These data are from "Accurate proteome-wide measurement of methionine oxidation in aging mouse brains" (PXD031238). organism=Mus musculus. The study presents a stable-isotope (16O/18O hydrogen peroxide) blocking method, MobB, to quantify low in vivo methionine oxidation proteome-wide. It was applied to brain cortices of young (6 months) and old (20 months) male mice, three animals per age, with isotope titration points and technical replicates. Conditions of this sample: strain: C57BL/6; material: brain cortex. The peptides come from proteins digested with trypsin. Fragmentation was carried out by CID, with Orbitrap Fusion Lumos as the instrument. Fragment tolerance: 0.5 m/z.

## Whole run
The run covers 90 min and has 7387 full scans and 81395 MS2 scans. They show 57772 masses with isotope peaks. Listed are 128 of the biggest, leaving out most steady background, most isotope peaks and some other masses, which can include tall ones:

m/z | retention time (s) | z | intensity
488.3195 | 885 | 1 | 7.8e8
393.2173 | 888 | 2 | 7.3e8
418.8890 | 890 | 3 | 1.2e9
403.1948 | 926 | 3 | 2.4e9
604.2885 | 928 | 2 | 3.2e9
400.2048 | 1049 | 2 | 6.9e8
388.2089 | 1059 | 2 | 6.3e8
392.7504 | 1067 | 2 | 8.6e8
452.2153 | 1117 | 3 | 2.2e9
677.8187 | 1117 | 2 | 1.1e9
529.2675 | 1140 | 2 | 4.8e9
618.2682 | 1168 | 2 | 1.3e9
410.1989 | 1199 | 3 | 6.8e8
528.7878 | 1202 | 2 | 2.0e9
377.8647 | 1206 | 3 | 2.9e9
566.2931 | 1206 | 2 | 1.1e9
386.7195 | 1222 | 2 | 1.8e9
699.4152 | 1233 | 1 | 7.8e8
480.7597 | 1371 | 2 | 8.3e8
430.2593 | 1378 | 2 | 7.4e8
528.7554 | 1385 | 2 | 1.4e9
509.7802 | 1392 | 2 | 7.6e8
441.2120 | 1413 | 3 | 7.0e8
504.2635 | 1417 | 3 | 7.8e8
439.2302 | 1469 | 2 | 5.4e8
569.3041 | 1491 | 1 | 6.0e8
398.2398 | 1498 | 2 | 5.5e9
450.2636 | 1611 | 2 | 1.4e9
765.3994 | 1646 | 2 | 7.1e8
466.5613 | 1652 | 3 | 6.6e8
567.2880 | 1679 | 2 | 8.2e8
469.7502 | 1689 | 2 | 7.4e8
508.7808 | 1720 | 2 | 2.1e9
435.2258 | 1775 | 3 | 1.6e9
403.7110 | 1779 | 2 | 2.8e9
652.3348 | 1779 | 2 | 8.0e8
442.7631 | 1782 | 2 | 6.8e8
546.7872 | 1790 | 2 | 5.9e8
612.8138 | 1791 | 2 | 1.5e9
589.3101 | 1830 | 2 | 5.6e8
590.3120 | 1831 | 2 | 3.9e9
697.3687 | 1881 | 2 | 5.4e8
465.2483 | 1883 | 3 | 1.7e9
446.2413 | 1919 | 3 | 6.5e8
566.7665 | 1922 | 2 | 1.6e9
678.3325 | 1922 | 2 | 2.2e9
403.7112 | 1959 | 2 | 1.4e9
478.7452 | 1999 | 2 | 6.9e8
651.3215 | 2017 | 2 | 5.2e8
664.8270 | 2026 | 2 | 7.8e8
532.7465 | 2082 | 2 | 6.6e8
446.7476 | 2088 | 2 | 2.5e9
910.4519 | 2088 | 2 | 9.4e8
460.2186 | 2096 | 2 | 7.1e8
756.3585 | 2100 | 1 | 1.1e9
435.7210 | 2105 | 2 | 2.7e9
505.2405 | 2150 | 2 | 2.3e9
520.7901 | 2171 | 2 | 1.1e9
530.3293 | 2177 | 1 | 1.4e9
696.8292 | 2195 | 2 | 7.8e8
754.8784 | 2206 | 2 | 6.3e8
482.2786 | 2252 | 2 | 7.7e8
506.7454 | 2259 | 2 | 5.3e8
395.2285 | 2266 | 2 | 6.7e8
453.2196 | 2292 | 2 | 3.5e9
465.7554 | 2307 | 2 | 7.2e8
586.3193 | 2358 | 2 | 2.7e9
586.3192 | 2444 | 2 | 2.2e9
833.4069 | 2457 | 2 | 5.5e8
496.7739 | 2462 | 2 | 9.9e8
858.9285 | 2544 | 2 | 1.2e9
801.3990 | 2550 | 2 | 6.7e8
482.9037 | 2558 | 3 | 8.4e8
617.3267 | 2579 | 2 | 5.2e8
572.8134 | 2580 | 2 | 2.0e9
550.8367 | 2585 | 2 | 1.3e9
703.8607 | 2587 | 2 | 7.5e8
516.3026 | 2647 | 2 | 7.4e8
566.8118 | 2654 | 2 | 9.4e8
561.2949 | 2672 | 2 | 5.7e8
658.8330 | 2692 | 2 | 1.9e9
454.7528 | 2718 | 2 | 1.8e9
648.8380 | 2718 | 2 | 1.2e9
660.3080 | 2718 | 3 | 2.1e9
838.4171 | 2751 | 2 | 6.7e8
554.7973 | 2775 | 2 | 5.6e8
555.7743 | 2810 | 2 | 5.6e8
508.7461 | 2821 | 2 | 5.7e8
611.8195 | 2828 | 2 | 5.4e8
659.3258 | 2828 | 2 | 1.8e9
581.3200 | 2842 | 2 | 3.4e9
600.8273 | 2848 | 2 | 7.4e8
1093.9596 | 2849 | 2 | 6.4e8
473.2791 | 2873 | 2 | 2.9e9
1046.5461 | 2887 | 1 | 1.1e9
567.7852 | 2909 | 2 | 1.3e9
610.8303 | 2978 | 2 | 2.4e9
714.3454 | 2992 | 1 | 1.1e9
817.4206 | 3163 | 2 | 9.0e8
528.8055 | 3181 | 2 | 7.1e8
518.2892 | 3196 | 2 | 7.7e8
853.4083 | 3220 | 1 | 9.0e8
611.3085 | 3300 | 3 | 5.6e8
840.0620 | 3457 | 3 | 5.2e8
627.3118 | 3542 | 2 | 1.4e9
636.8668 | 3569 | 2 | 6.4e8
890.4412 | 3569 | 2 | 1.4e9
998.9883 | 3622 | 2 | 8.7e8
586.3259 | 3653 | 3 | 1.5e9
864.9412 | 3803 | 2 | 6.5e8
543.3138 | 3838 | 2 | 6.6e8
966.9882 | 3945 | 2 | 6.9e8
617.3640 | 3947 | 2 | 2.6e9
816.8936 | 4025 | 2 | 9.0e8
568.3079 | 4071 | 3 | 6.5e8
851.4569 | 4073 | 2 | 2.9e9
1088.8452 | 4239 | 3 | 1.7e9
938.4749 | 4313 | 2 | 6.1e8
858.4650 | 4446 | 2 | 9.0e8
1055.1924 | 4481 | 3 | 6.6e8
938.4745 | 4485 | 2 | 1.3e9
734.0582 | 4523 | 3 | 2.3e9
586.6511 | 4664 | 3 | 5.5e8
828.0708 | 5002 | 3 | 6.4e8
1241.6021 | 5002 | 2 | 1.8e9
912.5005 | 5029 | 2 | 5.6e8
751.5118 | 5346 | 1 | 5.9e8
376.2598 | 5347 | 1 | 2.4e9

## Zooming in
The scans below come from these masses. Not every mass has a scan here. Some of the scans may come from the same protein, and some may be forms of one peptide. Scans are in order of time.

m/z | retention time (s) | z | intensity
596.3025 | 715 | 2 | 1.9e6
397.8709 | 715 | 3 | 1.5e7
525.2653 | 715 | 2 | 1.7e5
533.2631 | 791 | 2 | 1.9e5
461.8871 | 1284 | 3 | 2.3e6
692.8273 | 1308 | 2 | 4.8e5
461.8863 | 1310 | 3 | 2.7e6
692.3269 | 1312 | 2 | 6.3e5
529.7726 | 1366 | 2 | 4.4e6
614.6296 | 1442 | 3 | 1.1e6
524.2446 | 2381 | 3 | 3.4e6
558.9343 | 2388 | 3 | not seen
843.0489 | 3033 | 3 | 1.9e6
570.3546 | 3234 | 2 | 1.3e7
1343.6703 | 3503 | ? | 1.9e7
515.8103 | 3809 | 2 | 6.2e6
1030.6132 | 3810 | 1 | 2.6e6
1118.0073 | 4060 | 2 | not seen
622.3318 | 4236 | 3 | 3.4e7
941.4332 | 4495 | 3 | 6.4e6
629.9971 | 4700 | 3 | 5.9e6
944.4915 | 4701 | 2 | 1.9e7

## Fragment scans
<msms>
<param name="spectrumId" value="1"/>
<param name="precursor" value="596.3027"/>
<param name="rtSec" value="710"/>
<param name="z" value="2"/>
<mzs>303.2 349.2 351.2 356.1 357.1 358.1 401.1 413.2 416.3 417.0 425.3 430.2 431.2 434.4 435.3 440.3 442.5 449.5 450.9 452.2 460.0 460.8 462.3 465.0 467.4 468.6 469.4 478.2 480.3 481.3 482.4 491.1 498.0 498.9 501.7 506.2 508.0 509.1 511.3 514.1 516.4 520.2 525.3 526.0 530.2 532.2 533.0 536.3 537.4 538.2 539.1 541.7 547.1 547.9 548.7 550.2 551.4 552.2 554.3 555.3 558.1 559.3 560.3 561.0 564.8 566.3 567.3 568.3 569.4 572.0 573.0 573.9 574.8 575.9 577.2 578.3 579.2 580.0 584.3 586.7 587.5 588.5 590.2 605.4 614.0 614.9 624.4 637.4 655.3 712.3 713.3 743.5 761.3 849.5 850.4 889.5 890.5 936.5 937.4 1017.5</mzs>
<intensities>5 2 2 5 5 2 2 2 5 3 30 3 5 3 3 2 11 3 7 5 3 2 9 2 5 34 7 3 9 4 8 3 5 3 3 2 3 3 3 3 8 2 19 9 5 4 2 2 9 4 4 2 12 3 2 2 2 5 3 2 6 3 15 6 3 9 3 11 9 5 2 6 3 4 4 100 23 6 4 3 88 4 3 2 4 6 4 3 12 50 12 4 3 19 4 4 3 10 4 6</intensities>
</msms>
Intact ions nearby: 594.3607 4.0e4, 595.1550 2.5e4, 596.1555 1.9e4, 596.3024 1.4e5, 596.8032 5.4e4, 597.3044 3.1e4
Fragment assignments: [(303.2, "y2"), (425.3, "y7++"), (431.2, "y3"), (462.3, "b5-H2O"), (468.6, "y8++"), (480.3, "b5"), (525.3, "y9++"), (537.4, "b6"), (538.2, "b6 M+1"), (568.3, "y4"), (587.5, "prec-H2O++"), (624.4, "b7"), (655.3, "y5"), (712.3, "y6"), (713.3, "y6 M+1"), (743.5, "b8-H2O"), (761.3, "b8"), (849.5, "y7"), (850.4, "y7 M+1"), (889.5, "b9"), (936.5, "y8"), (937.4, "y8 M+1"), (1017.5, "b10")]
Suggested sequence: AALSHGSHQQR
Est. probability: 99%
From: Neuronal pentraxin receptor (Nptxr, Q99J85)

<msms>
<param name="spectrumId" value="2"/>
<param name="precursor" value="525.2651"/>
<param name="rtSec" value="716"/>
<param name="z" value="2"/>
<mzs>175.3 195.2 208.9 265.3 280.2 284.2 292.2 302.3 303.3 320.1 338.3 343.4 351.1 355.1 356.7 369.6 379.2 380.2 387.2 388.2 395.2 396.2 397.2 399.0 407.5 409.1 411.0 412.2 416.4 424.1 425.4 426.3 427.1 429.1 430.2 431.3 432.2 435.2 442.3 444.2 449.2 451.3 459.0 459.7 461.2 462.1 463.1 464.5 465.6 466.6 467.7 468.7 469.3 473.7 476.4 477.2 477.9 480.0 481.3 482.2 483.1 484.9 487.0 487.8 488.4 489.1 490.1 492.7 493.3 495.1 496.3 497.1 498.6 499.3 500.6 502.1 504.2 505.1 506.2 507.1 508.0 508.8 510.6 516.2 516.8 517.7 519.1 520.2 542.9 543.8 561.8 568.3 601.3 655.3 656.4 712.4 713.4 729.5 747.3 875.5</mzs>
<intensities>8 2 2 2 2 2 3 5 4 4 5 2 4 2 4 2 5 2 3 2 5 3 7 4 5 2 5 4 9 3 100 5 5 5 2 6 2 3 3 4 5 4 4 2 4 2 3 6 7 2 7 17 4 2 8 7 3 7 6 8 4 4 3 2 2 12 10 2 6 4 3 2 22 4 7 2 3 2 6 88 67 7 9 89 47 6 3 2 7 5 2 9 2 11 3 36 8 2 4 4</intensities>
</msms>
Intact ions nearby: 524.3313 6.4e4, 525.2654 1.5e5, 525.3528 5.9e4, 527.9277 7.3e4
Against scan 1, the neutral mass is about 142.08 Da lighter. The two peak together, so the shorter may have broken off the longer in the ion source. Shared peaks include that scan's y3, y4, y5, y6, y7++ and y8++. Shifted by that mass: that scan's b5 to 338.3 (b3 here), b6 to 395.2 (b4 here), b7 to 482.2 (b5 here), b9 to 747.3 (b7 here), b10 to 875.5 (b8 here).
Fragment assignments: [(175.3, "y1"), (320.1, "b3-H2O"), (338.3, "b3"), (395.2, "b4"), (416.4, "y7-H2O++"), (425.4, "y7++"), (431.3, "y3"), (432.2, "y3 M+1"), (468.7, "y8++"), (482.2, "b5"), (516.2, "prec-H2O++"), (568.3, "y4"), (601.3, "b6-H2O"), (655.3, "y5"), (656.4, "y5 M+1"), (712.4, "y6"), (713.4, "y6 M+1"), (747.3, "b7"), (875.5, "b8")]
Suggested sequence: LSHGSHQQR
Est. probability: 99%
From: Neuronal pentraxin receptor (Nptxr, Q99J85)

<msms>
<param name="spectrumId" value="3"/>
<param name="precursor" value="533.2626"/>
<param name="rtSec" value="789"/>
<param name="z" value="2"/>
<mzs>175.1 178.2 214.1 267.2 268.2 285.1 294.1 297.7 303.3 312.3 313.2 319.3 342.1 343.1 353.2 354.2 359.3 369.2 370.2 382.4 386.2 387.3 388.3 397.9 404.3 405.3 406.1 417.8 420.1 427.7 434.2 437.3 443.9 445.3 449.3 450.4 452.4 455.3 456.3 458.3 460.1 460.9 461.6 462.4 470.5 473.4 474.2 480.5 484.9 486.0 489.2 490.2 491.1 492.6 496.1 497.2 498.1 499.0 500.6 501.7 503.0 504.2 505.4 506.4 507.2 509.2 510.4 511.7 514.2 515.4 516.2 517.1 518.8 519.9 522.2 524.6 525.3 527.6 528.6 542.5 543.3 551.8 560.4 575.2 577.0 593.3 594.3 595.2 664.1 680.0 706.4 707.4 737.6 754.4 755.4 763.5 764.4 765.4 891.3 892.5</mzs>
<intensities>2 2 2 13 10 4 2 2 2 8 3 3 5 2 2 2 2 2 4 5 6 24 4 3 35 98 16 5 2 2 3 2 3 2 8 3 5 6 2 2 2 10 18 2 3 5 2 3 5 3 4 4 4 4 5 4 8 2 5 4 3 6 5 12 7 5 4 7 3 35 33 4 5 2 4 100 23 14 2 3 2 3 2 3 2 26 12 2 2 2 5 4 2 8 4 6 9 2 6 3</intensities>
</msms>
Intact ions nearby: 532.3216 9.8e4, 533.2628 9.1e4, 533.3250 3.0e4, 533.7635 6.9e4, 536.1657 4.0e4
Fragment assignments: [(175.1, "y1"), (214.1, "b3-H2O"), (285.1, "b4-H2O"), (312.3, "y2"), (342.1, "b5-H2O"), (449.3, "y3"), (450.4, "y3 M+1"), (455.3, "b6-H2O"), (456.3, "b6-H2O M+1"), (461.6, "y9++"), (473.4, "b6"), (474.2, "b6 M+1"), (506.4, "y4"), (524.6, "prec-H2O++"), (560.4, "b7"), (593.3, "y5"), (594.3, "y5 M+1"), (706.4, "y6"), (754.4, "b9"), (755.4, "b9 M+1"), (763.5, "y7")]
Suggested sequence: SGSAGLSGHHR
Est. probability: 99%
From: Spastin (Spast, Q9QYY8)

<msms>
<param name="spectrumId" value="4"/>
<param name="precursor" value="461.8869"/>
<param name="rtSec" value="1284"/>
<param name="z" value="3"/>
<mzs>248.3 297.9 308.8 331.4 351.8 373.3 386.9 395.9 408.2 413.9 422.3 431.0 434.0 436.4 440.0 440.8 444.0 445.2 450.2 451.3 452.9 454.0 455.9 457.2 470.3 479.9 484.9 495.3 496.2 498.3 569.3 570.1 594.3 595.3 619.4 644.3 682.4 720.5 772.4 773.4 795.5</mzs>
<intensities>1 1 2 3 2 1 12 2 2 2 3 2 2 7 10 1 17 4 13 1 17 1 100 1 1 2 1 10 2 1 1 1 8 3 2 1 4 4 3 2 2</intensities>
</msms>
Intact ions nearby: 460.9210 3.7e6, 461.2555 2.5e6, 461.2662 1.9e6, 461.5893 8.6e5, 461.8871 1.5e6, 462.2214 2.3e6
Fragment assignments: [(444.0, "b7++"), (495.3, "y5"), (496.2, "y5 M+1"), (594.3, "y6"), (595.3, "y6 M+1")]
Suggested sequence: EFHM(ox)VQVSSSSK at M+2
Est. probability: 35%
Lower-ranked matches: other (65%)
From: Trafficking protein particle complex 8 (Trappc8, A0A286YCX6), if the peptide is right

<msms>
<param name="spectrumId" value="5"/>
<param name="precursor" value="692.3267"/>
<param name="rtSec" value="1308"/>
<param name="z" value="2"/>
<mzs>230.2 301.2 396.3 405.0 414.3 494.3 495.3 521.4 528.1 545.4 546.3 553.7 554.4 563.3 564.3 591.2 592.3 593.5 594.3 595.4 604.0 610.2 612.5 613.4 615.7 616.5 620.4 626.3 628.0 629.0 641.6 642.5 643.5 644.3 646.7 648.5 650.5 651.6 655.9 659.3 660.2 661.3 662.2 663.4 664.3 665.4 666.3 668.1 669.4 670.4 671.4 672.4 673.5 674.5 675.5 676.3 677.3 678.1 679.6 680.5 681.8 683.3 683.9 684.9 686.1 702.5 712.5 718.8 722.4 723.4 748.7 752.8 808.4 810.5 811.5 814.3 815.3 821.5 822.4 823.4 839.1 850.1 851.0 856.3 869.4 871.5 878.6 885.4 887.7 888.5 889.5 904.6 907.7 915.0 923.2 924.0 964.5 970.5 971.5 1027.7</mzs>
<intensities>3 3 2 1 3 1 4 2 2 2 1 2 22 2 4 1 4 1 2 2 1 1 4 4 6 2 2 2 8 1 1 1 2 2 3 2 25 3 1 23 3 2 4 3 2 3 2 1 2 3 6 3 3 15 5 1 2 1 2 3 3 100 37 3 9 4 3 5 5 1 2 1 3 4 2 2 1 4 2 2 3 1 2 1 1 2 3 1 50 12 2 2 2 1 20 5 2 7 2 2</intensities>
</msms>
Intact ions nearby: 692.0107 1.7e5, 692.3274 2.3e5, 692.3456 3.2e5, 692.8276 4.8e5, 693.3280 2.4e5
Fragment assignments: [(396.3, "b3-H2O"), (414.3, "b3"), (495.3, "y5"), (594.3, "y6"), (683.3, "prec-NH3++"), (722.4, "y7"), (723.4, "y7 M+1"), (821.5, "y8"), (822.4, "y8 M+1"), (887.7, "b7"), (888.5, "b7 M+1")]
Suggested sequence: EFHM(ox)VQVSSSSK at M+2
Est. probability: 95%
From: Trafficking protein particle complex 8 (Trappc8, A0A286YCX6)

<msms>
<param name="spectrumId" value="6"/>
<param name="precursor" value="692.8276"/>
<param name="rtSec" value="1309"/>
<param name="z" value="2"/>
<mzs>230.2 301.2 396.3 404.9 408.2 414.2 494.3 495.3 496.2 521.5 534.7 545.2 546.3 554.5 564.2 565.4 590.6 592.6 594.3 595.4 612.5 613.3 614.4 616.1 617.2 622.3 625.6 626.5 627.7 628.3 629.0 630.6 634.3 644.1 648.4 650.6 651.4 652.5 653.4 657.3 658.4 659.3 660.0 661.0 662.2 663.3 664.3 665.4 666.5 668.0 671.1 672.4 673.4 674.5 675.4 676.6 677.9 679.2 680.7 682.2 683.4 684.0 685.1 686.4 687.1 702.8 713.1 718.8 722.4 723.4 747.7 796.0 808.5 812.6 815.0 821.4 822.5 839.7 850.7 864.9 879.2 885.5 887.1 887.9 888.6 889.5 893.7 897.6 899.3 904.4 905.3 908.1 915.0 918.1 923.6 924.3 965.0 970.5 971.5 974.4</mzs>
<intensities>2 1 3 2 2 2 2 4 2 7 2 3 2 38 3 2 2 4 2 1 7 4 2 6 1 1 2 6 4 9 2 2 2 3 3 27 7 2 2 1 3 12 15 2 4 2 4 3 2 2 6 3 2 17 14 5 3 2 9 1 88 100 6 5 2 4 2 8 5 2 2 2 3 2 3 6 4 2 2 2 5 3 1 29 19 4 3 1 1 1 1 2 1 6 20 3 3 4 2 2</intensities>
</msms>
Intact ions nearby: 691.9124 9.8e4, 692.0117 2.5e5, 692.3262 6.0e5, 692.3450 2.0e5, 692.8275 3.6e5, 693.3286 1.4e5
Fragment assignments: [(396.3, "b3-H2O"), (495.3, "y5"), (594.3, "y6"), (660.0, "b5"), (661.0, "b5 M+1"), (722.4, "y7"), (723.4, "y7 M+1"), (821.4, "y8")]
Suggested sequence: EFHM(ox)VQVSSSSK at M+3
Est. probability: 55%
Lower-ranked matches: other (45%)
From: Trafficking protein particle complex 8 (Trappc8, A0A286YCX6), if the peptide is right

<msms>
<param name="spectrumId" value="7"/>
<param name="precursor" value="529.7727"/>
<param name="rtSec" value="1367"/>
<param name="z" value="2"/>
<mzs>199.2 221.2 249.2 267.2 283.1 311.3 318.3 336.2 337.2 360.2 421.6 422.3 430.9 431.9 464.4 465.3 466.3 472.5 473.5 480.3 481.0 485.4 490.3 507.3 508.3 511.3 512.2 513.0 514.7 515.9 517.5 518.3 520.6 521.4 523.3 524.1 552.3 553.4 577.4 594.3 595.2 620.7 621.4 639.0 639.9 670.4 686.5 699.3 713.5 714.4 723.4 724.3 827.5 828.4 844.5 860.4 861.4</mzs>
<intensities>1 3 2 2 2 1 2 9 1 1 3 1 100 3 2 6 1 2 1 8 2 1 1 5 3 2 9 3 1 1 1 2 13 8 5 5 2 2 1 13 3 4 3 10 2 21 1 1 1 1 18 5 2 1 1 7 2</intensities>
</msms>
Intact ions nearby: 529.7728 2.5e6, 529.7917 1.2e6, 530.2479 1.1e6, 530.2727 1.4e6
Fragment assignments: [(318.3, "b3-H2O"), (336.2, "b3"), (430.9, "y7++"), (465.3, "b4"), (466.3, "b4 M+1"), (480.3, "y8++"), (507.3, "y4"), (520.6, "prec-H2O++"), (594.3, "y5"), (595.2, "y5 M+1"), (723.4, "y6"), (724.3, "y6 M+1"), (860.4, "y7"), (861.4, "y7 M+1")]
Suggested sequence: VVHESFQGR
Est. probability: 99%
From: Myelin-associated glycoprotein (Mag, P20917)

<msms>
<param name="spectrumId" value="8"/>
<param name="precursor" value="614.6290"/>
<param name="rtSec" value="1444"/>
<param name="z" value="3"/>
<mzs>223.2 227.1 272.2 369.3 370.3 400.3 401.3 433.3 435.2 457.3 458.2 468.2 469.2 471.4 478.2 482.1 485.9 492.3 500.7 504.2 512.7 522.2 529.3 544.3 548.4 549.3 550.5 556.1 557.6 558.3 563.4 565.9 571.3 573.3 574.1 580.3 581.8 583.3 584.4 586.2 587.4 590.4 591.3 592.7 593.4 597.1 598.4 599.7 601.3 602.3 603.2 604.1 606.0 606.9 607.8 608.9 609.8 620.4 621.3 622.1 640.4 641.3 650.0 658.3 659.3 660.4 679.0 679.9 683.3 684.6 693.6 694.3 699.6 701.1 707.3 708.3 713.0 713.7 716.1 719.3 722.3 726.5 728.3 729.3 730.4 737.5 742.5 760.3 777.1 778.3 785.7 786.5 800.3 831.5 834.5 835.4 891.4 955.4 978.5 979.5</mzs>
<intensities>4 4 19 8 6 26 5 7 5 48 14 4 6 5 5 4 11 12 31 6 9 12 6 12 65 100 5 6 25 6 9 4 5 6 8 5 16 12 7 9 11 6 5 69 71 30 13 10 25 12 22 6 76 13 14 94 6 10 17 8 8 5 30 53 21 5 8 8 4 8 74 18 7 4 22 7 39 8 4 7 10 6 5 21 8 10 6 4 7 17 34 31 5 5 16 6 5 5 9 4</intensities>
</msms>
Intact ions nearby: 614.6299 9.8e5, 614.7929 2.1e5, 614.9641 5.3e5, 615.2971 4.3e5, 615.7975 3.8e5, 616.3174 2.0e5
Fragment assignments: [(400.3, "y3"), (401.3, "y3 M+1"), (457.3, "y4"), (458.2, "y4 M+1"), (544.3, "y5"), (548.4, "b13-H2O++"), (557.6, "b13++"), (583.3, "y6-H2O"), (592.7, "b14++"), (601.3, "y6"), (602.3, "y6 M+1"), (608.9, "prec-H2O+++"), (621.3, "b15++"), (650.0, "b16++"), (658.3, "y7"), (659.3, "y7 M+1"), (693.6, "b17++"), (713.0, "b18-H2O++"), (722.3, "b18++"), (729.3, "y8"), (730.4, "y8 M+1"), (800.3, "y9"), (834.5, "b20++"), (955.4, "b11")]
Suggested sequence: LPGGTDNASAASAAGGSGPQR
Est. probability: 98%
From: Neuronal pentraxin receptor (Nptxr, Q99J85)

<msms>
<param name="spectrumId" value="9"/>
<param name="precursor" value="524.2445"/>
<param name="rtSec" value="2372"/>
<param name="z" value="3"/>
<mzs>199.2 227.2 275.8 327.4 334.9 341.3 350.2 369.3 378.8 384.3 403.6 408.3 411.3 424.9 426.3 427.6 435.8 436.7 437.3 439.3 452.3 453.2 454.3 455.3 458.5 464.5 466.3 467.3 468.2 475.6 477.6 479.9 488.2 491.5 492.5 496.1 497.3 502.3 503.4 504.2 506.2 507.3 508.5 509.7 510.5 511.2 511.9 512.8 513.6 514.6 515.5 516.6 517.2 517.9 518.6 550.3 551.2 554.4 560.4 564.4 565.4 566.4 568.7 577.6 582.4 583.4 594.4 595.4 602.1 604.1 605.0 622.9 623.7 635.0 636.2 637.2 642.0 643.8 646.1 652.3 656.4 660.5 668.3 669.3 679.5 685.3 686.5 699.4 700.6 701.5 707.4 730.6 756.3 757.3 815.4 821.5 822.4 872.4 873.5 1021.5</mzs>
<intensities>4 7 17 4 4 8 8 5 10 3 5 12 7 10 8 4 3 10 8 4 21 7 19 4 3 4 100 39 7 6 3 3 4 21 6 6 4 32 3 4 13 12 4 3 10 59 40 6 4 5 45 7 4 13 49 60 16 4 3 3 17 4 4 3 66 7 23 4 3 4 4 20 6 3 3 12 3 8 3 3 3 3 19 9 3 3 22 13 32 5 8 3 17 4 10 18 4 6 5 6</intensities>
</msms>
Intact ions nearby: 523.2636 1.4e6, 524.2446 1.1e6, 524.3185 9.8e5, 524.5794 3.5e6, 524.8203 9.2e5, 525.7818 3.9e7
Fragment assignments: [(275.8, "y4++"), (408.3, "b7++"), (436.7, "b8++"), (510.5, "b9++"), (515.5, "y8++"), (517.9, "prec-H2O+++"), (550.3, "y4"), (551.2, "y4 M+1"), (668.3, "b6"), (669.3, "b6 M+1"), (815.4, "b7"), (872.4, "b8")]
Suggested sequence: RGLPDEFGM(ox)PYDR at M+2
Est. probability: 85%
Lower-ranked matches: other (15%)
From: Isoform 2 of Protein shisa-6 (Shisa6, Q3UH99-2) (or a close relative)

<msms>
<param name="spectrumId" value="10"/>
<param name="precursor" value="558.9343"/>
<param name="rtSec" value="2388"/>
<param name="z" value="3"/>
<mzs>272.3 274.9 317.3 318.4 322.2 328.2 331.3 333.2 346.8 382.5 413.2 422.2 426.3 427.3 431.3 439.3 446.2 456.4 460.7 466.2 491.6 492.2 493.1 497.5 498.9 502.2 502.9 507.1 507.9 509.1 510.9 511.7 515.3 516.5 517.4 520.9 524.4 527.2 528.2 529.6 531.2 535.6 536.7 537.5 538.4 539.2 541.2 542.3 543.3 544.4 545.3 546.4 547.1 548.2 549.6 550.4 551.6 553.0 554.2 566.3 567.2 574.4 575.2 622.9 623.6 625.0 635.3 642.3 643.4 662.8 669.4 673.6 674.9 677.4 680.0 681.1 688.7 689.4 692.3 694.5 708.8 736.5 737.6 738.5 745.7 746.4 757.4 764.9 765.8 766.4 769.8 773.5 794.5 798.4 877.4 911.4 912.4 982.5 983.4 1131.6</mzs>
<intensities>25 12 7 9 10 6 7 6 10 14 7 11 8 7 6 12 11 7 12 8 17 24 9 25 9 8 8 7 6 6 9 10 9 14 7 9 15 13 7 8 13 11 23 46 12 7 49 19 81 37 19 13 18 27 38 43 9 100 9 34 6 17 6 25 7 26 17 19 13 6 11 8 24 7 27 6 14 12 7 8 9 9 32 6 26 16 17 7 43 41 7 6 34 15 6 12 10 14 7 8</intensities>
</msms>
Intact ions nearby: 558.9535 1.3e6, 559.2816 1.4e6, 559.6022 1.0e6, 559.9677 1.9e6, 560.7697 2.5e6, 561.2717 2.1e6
Fragment assignments: [(274.9, "y4++"), (317.3, "b4"), (322.2, "y2"), (333.2, "b7++"), (413.2, "b5-H2O"), (431.3, "b5"), (439.3, "b9++"), (456.4, "y7++"), (520.9, "b10++"), (548.2, "y4"), (553.0, "prec-H2O+++"), (574.4, "y9++"), (622.9, "y10++"), (635.3, "y5"), (677.4, "b13++"), (680.0, "y11++"), (737.6, "y12++"), (765.8, "y13++"), (794.5, "y14++"), (798.4, "y6"), (877.4, "b9"), (911.4, "y7")]
Suggested sequence: SGGDNPHVLYSPEFR
Est. probability: 99%
From: Myelin-associated glycoprotein (Mag, P20917)

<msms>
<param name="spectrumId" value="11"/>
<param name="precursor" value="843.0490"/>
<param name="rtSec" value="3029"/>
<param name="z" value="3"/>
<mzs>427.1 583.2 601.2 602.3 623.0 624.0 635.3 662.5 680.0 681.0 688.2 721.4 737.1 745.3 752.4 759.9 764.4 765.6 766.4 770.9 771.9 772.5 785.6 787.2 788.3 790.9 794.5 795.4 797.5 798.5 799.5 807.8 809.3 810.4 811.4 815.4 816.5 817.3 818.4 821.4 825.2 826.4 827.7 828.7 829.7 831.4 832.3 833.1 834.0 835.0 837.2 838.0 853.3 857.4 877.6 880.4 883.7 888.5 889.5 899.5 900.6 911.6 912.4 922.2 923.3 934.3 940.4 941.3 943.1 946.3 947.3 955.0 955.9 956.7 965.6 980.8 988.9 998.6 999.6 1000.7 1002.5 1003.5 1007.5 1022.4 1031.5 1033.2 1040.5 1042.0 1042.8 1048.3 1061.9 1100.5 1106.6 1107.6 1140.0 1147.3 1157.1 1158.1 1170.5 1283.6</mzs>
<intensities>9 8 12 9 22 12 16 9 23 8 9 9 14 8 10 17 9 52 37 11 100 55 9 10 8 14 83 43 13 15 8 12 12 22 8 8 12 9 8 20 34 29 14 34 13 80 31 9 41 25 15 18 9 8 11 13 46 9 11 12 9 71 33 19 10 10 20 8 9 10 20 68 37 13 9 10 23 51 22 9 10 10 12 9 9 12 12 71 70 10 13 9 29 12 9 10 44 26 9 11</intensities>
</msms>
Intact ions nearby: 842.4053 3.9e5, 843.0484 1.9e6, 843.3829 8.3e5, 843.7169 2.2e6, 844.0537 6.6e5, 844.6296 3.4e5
Compared with scan 10, the neutral mass is about 852.34 Da heavier. Shared peaks include scan 10's y5, y6, y11++ and y14++. Shifted by that mass: scan 10's b5 to 1283.6 (b13 here).
Fragment assignments: [(601.2, "b6-H2O"), (635.3, "y5"), (680.0, "y11++"), (688.2, "b7-H2O"), (771.9, "y21+++"), (794.5, "y14++"), (798.5, "y6"), (799.5, "y6 M+1"), (838.0, "y15++"), (853.3, "b8"), (911.6, "y7 or y16++"), (940.4, "b9"), (941.3, "b9 M+1"), (955.0, "y17++"), (998.6, "y18++"), (1042.0, "y19++"), (1106.6, "y20++"), (1157.1, "y21++"), (1283.6, "b13")]
Suggested sequence: N(deam)VTESSSFSGGDNPHVLYSPEFR
Est. probability: 95%
From: Myelin-associated glycoprotein (Mag, P20917)

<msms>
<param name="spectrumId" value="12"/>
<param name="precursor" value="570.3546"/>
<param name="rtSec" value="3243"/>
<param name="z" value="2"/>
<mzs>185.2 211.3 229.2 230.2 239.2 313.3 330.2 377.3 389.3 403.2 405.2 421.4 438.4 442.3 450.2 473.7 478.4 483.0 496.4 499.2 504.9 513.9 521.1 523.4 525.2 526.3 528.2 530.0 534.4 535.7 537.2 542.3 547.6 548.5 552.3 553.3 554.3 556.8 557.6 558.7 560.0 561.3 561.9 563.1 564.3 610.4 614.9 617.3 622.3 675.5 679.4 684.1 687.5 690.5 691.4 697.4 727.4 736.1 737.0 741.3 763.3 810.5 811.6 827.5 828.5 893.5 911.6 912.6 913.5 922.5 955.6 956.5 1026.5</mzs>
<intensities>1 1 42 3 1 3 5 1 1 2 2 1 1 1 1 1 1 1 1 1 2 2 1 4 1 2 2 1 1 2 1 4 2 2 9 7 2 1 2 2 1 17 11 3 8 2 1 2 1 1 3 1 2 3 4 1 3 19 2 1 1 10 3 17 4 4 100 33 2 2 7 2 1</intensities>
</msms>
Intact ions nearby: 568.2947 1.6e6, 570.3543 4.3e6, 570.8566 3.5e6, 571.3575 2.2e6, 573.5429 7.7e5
Fragment assignments: [(229.2, "y2"), (313.3, "b3"), (330.2, "y3"), (523.4, "b5"), (561.3, "prec-H2O++"), (610.4, "b6"), (679.4, "b7-H2O"), (810.5, "b8"), (811.6, "b8 M+1"), (827.5, "y8"), (828.5, "y8 M+1"), (893.5, "b9-H2O"), (911.6, "b9"), (912.6, "b9 M+1"), (955.6, "y9"), (956.5, "y9 M+1")]
Suggested sequence: IAKPLSSLTPL
Est. probability: 90%
Lower-ranked matches: LAKPLSSLTPL (10%)
These differ only by I and L, which have the same mass.
From: Serine/threonine-protein kinase PAK 1 (Pak1, O88643) (or a close relative)

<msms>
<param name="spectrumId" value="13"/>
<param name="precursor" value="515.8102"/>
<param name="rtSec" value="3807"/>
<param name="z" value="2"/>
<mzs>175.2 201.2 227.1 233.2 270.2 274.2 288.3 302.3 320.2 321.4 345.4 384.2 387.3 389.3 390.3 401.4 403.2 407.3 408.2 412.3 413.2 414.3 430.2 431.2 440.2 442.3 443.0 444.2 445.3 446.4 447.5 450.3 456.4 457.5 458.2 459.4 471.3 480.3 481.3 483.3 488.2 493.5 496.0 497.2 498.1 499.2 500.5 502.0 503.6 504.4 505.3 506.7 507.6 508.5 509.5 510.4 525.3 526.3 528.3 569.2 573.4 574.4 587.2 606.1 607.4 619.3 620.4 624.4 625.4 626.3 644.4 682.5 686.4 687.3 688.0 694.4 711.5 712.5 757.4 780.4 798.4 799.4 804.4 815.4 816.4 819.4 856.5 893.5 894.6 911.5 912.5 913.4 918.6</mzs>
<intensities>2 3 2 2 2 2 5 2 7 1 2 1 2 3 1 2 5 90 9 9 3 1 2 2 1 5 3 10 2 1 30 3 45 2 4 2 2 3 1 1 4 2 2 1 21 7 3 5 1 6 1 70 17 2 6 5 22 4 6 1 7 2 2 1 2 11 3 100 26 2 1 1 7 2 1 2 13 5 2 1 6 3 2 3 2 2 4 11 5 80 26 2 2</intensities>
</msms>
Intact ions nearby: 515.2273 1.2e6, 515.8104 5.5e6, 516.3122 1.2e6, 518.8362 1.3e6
Fragment assignments: [(227.1, "b2"), (320.2, "y3"), (389.3, "y4-H2O"), (407.3, "y4"), (408.2, "y4 M+1"), (412.3, "b4"), (413.2, "b4 M+1"), (488.2, "y5-H2O"), (506.7, "prec-H2O++"), (525.3, "b5"), (526.3, "b5 M+1"), (619.3, "y6"), (620.4, "y6 M+1"), (624.4, "b6"), (625.4, "b6 M+1"), (711.5, "b7"), (712.5, "b7 M+1"), (798.4, "b8"), (799.4, "b8 M+1"), (804.4, "y8"), (893.5, "b9-H2O"), (911.5, "b9"), (912.5, "b9 M+1")]
Suggested sequence: LIGQIVSSIT
Est. probability: 99%
From: Tubulin alpha-1A chain (Tuba1a, P68369) (or a close relative)

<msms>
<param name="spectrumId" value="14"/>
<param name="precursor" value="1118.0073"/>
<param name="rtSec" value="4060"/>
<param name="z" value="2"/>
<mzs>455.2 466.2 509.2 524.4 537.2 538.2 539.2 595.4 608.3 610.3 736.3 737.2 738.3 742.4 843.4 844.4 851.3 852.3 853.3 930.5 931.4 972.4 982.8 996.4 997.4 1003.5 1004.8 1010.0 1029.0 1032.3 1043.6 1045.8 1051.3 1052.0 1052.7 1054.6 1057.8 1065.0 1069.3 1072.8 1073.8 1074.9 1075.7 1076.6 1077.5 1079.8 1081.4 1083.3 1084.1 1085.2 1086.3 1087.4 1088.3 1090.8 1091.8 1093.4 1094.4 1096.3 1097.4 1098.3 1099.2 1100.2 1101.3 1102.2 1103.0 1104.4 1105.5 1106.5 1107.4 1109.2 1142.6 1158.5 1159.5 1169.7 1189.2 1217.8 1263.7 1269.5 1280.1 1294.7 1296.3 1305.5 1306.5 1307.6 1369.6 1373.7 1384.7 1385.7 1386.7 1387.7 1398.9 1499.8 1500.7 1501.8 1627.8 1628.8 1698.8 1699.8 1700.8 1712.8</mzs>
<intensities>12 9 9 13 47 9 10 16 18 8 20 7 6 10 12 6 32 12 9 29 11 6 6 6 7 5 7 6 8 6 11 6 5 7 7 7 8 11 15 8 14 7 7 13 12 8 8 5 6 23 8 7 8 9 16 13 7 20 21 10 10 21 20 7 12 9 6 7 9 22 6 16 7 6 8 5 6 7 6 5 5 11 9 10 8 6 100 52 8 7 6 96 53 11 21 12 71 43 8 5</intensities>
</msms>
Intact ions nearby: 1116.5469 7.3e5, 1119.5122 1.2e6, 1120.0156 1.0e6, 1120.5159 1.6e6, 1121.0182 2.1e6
Fragment assignments: [(466.2, "b4"), (509.2, "a5"), (524.4, "y4"), (537.2, "b5"), (538.2, "b5 M+1"), (595.4, "y5"), (608.3, "b6"), (736.3, "b7"), (737.2, "b7 M+1"), (742.4, "y6"), (843.4, "y7"), (844.4, "y7 M+1"), (851.3, "b8"), (852.3, "b8 M+1"), (930.5, "y8"), (1043.6, "y9"), (1109.2, "prec-H2O++"), (1158.5, "y10"), (1159.5, "y10 M+1"), (1305.5, "b12"), (1306.5, "b12 M+1"), (1384.7, "y12"), (1385.7, "y12 M+1"), (1499.8, "y13"), (1500.7, "y13 M+1"), (1627.8, "y14"), (1628.8, "y14 M+1"), (1698.8, "y15"), (1699.8, "y15 M+1")]
Suggested sequence: NISC(triox)AAQDPEDLSTFAYITK
Est. probability: 85%
Lower-ranked matches: other (15%)
From: Ankyrin repeat and sterile alpha motif domain-containing protein 1B (Anks1b, Q8BIZ1)

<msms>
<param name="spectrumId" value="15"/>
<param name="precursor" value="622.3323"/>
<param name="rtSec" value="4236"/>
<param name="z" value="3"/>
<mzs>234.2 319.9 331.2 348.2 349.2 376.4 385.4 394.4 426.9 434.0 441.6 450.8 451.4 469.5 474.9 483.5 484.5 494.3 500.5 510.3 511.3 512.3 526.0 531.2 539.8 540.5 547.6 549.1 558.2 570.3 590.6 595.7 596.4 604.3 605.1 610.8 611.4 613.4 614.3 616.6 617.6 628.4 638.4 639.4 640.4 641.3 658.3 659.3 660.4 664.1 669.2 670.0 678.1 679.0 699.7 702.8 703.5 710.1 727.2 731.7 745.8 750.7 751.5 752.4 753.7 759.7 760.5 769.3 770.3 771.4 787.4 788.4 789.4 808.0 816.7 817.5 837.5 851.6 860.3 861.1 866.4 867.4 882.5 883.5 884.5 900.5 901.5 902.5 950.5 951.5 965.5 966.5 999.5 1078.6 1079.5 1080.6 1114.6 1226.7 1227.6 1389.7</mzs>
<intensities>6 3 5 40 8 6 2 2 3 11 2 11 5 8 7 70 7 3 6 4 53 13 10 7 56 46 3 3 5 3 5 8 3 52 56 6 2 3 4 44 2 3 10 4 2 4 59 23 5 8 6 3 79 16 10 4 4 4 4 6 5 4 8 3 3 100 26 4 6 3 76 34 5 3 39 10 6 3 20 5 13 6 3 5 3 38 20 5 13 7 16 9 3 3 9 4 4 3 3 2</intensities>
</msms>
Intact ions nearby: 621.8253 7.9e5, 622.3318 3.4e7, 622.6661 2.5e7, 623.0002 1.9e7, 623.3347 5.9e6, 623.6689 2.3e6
Fragment assignments: [(234.2, "y2"), (331.2, "y3-NH3"), (348.2, "y3"), (434.0, "b8++"), (450.8, "y7++"), (483.5, "b9++"), (511.3, "y4"), (512.3, "y4 M+1"), (539.8, "b10++"), (604.3, "b11++"), (614.3, "y10++"), (616.6, "prec-H2O+++"), (638.4, "b6"), (639.4, "b6 M+1"), (641.3, "y5-NH3"), (658.3, "y5"), (659.3, "y5 M+1"), (678.1, "b12++"), (699.7, "y12++"), (751.5, "b7"), (752.4, "b7 M+1"), (759.7, "b13++"), (769.3, "y6-H2O"), (770.3, "y6-NH3"), (771.4, "y6-NH3 M+1"), (787.4, "y6"), (788.4, "y6 M+1"), (816.7, "b14++"), (860.3, "b15++ or y15-H2O++"), (866.4, "b8"), (867.4, "b8 M+1"), (883.5, "y7-NH3"), (884.5, "y7-NH3 M+1"), (900.5, "y7"), (901.5, "y7 M+1"), (965.5, "b9"), (966.5, "b9 M+1"), (999.5, "y8"), (1078.6, "b10"), (1114.6, "y9")]
Suggested sequence: KNPQAVLDVLEFYNSK
Est. probability: 99%
From: Serine/threonine-protein kinase PAK 1 (Pak1, O88643)

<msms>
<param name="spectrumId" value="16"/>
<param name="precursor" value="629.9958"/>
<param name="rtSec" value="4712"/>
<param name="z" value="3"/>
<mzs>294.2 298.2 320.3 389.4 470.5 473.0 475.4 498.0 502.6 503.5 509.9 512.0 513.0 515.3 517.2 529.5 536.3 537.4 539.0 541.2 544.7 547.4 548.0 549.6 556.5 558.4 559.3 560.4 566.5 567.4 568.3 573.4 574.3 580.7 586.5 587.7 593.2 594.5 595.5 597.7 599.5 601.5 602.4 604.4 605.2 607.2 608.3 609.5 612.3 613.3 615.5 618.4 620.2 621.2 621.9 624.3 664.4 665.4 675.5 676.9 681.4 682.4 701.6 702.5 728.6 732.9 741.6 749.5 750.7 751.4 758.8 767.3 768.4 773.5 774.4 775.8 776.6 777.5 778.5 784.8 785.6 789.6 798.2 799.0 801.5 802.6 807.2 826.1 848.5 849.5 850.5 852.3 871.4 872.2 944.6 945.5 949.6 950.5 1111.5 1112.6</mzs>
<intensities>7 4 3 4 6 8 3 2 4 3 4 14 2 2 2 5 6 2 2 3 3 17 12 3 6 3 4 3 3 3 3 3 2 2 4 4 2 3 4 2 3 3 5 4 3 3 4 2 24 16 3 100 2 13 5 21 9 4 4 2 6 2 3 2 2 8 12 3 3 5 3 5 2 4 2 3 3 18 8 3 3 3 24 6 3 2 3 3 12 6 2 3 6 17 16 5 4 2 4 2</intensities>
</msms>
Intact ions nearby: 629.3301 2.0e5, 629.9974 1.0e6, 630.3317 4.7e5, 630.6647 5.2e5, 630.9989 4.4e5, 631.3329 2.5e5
Fragment assignments: [(536.3, "y4"), (537.4, "y4 M+1"), (547.4, "b10-H2O++"), (624.3, "prec-H2O+++"), (664.4, "y5"), (665.4, "y5 M+1"), (741.6, "b13-H2O++"), (777.5, "y6"), (778.5, "y6 M+1"), (798.2, "b14-H2O++"), (1111.5, "b10"), (1112.6, "b10 M+1")]
Suggested sequence: (ac)-MIVPLQGAQMLQM(ox)LEK
Est. probability: 90%
From: Glycine N-acyltransferase (Glyat, Q91XE0)

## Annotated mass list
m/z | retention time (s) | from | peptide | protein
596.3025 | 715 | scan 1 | AALSHGSHQQR | Nptxr
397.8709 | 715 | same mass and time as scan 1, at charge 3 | AALSHGSHQQR | Nptxr
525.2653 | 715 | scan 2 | LSHGSHQQR | Nptxr
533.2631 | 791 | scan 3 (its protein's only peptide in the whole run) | SGSAGLSGHHR | Spast (rests on one peptide)
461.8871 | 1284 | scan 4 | EFHM(ox)VQVSSSSK at M+2 (only a guess) | Trappc8, if the peptide is right
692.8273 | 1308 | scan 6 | EFHM(ox)VQVSSSSK at M+3 (uncertain) | Trappc8, if the peptide is right
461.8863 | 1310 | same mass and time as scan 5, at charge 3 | EFHM(ox)VQVSSSSK at M+2 | Trappc8
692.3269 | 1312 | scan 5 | EFHM(ox)VQVSSSSK at M+2 | Trappc8
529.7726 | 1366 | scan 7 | VVHESFQGR | Mag
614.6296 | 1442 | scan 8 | LPGGTDNASAASAAGGSGPQR | Nptxr
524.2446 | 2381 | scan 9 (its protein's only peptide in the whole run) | RGLPDEFGM(ox)PYDR at M+2 | Shisa6 (or a close relative) (rests on one peptide)
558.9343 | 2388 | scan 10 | SGGDNPHVLYSPEFR | Mag
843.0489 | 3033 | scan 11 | N(deam)VTESSSFSGGDNPHVLYSPEFR | Mag
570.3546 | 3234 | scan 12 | IAKPLSSLTPL | Pak1 (or a close relative)
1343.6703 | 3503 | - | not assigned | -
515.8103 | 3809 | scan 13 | LIGQIVSSIT | Tuba1a (or a close relative)
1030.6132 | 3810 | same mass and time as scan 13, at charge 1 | LIGQIVSSIT | Tuba1a (or a close relative)
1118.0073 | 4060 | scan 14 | NISC(triox)AAQDPEDLSTFAYITK | Anks1b
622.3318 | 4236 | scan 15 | KNPQAVLDVLEFYNSK | Pak1
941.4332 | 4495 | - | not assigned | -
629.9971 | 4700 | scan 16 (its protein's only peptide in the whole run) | (ac)-MIVPLQGAQMLQM(ox)LEK | Glyat (rests on one peptide)
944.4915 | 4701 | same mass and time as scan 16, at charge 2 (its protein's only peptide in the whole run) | (ac)-MIVPLQGAQMLQM(ox)LEK | Glyat (rests on one peptide)

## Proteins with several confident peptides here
- Scans 1, 2 and 8: 3 peptides of Neuronal pentraxin receptor (Nptxr, Q99J85). These scans cover residues 36-56 and 247-257 of its 493 residues.
- Scans 7, 10 and 11: 3 peptides of Myelin-associated glycoprotein (Mag, P20917). These scans cover residues 80-88 and 541-563 of its 627 residues.
- Scans 12 and 15: 2 peptides of Serine/threonine-protein kinase PAK 1 (Pak1, O88643). These scans cover residues 119-134 and 523-533 of its 545 residues. 1 of the peptides could also come from a close relative.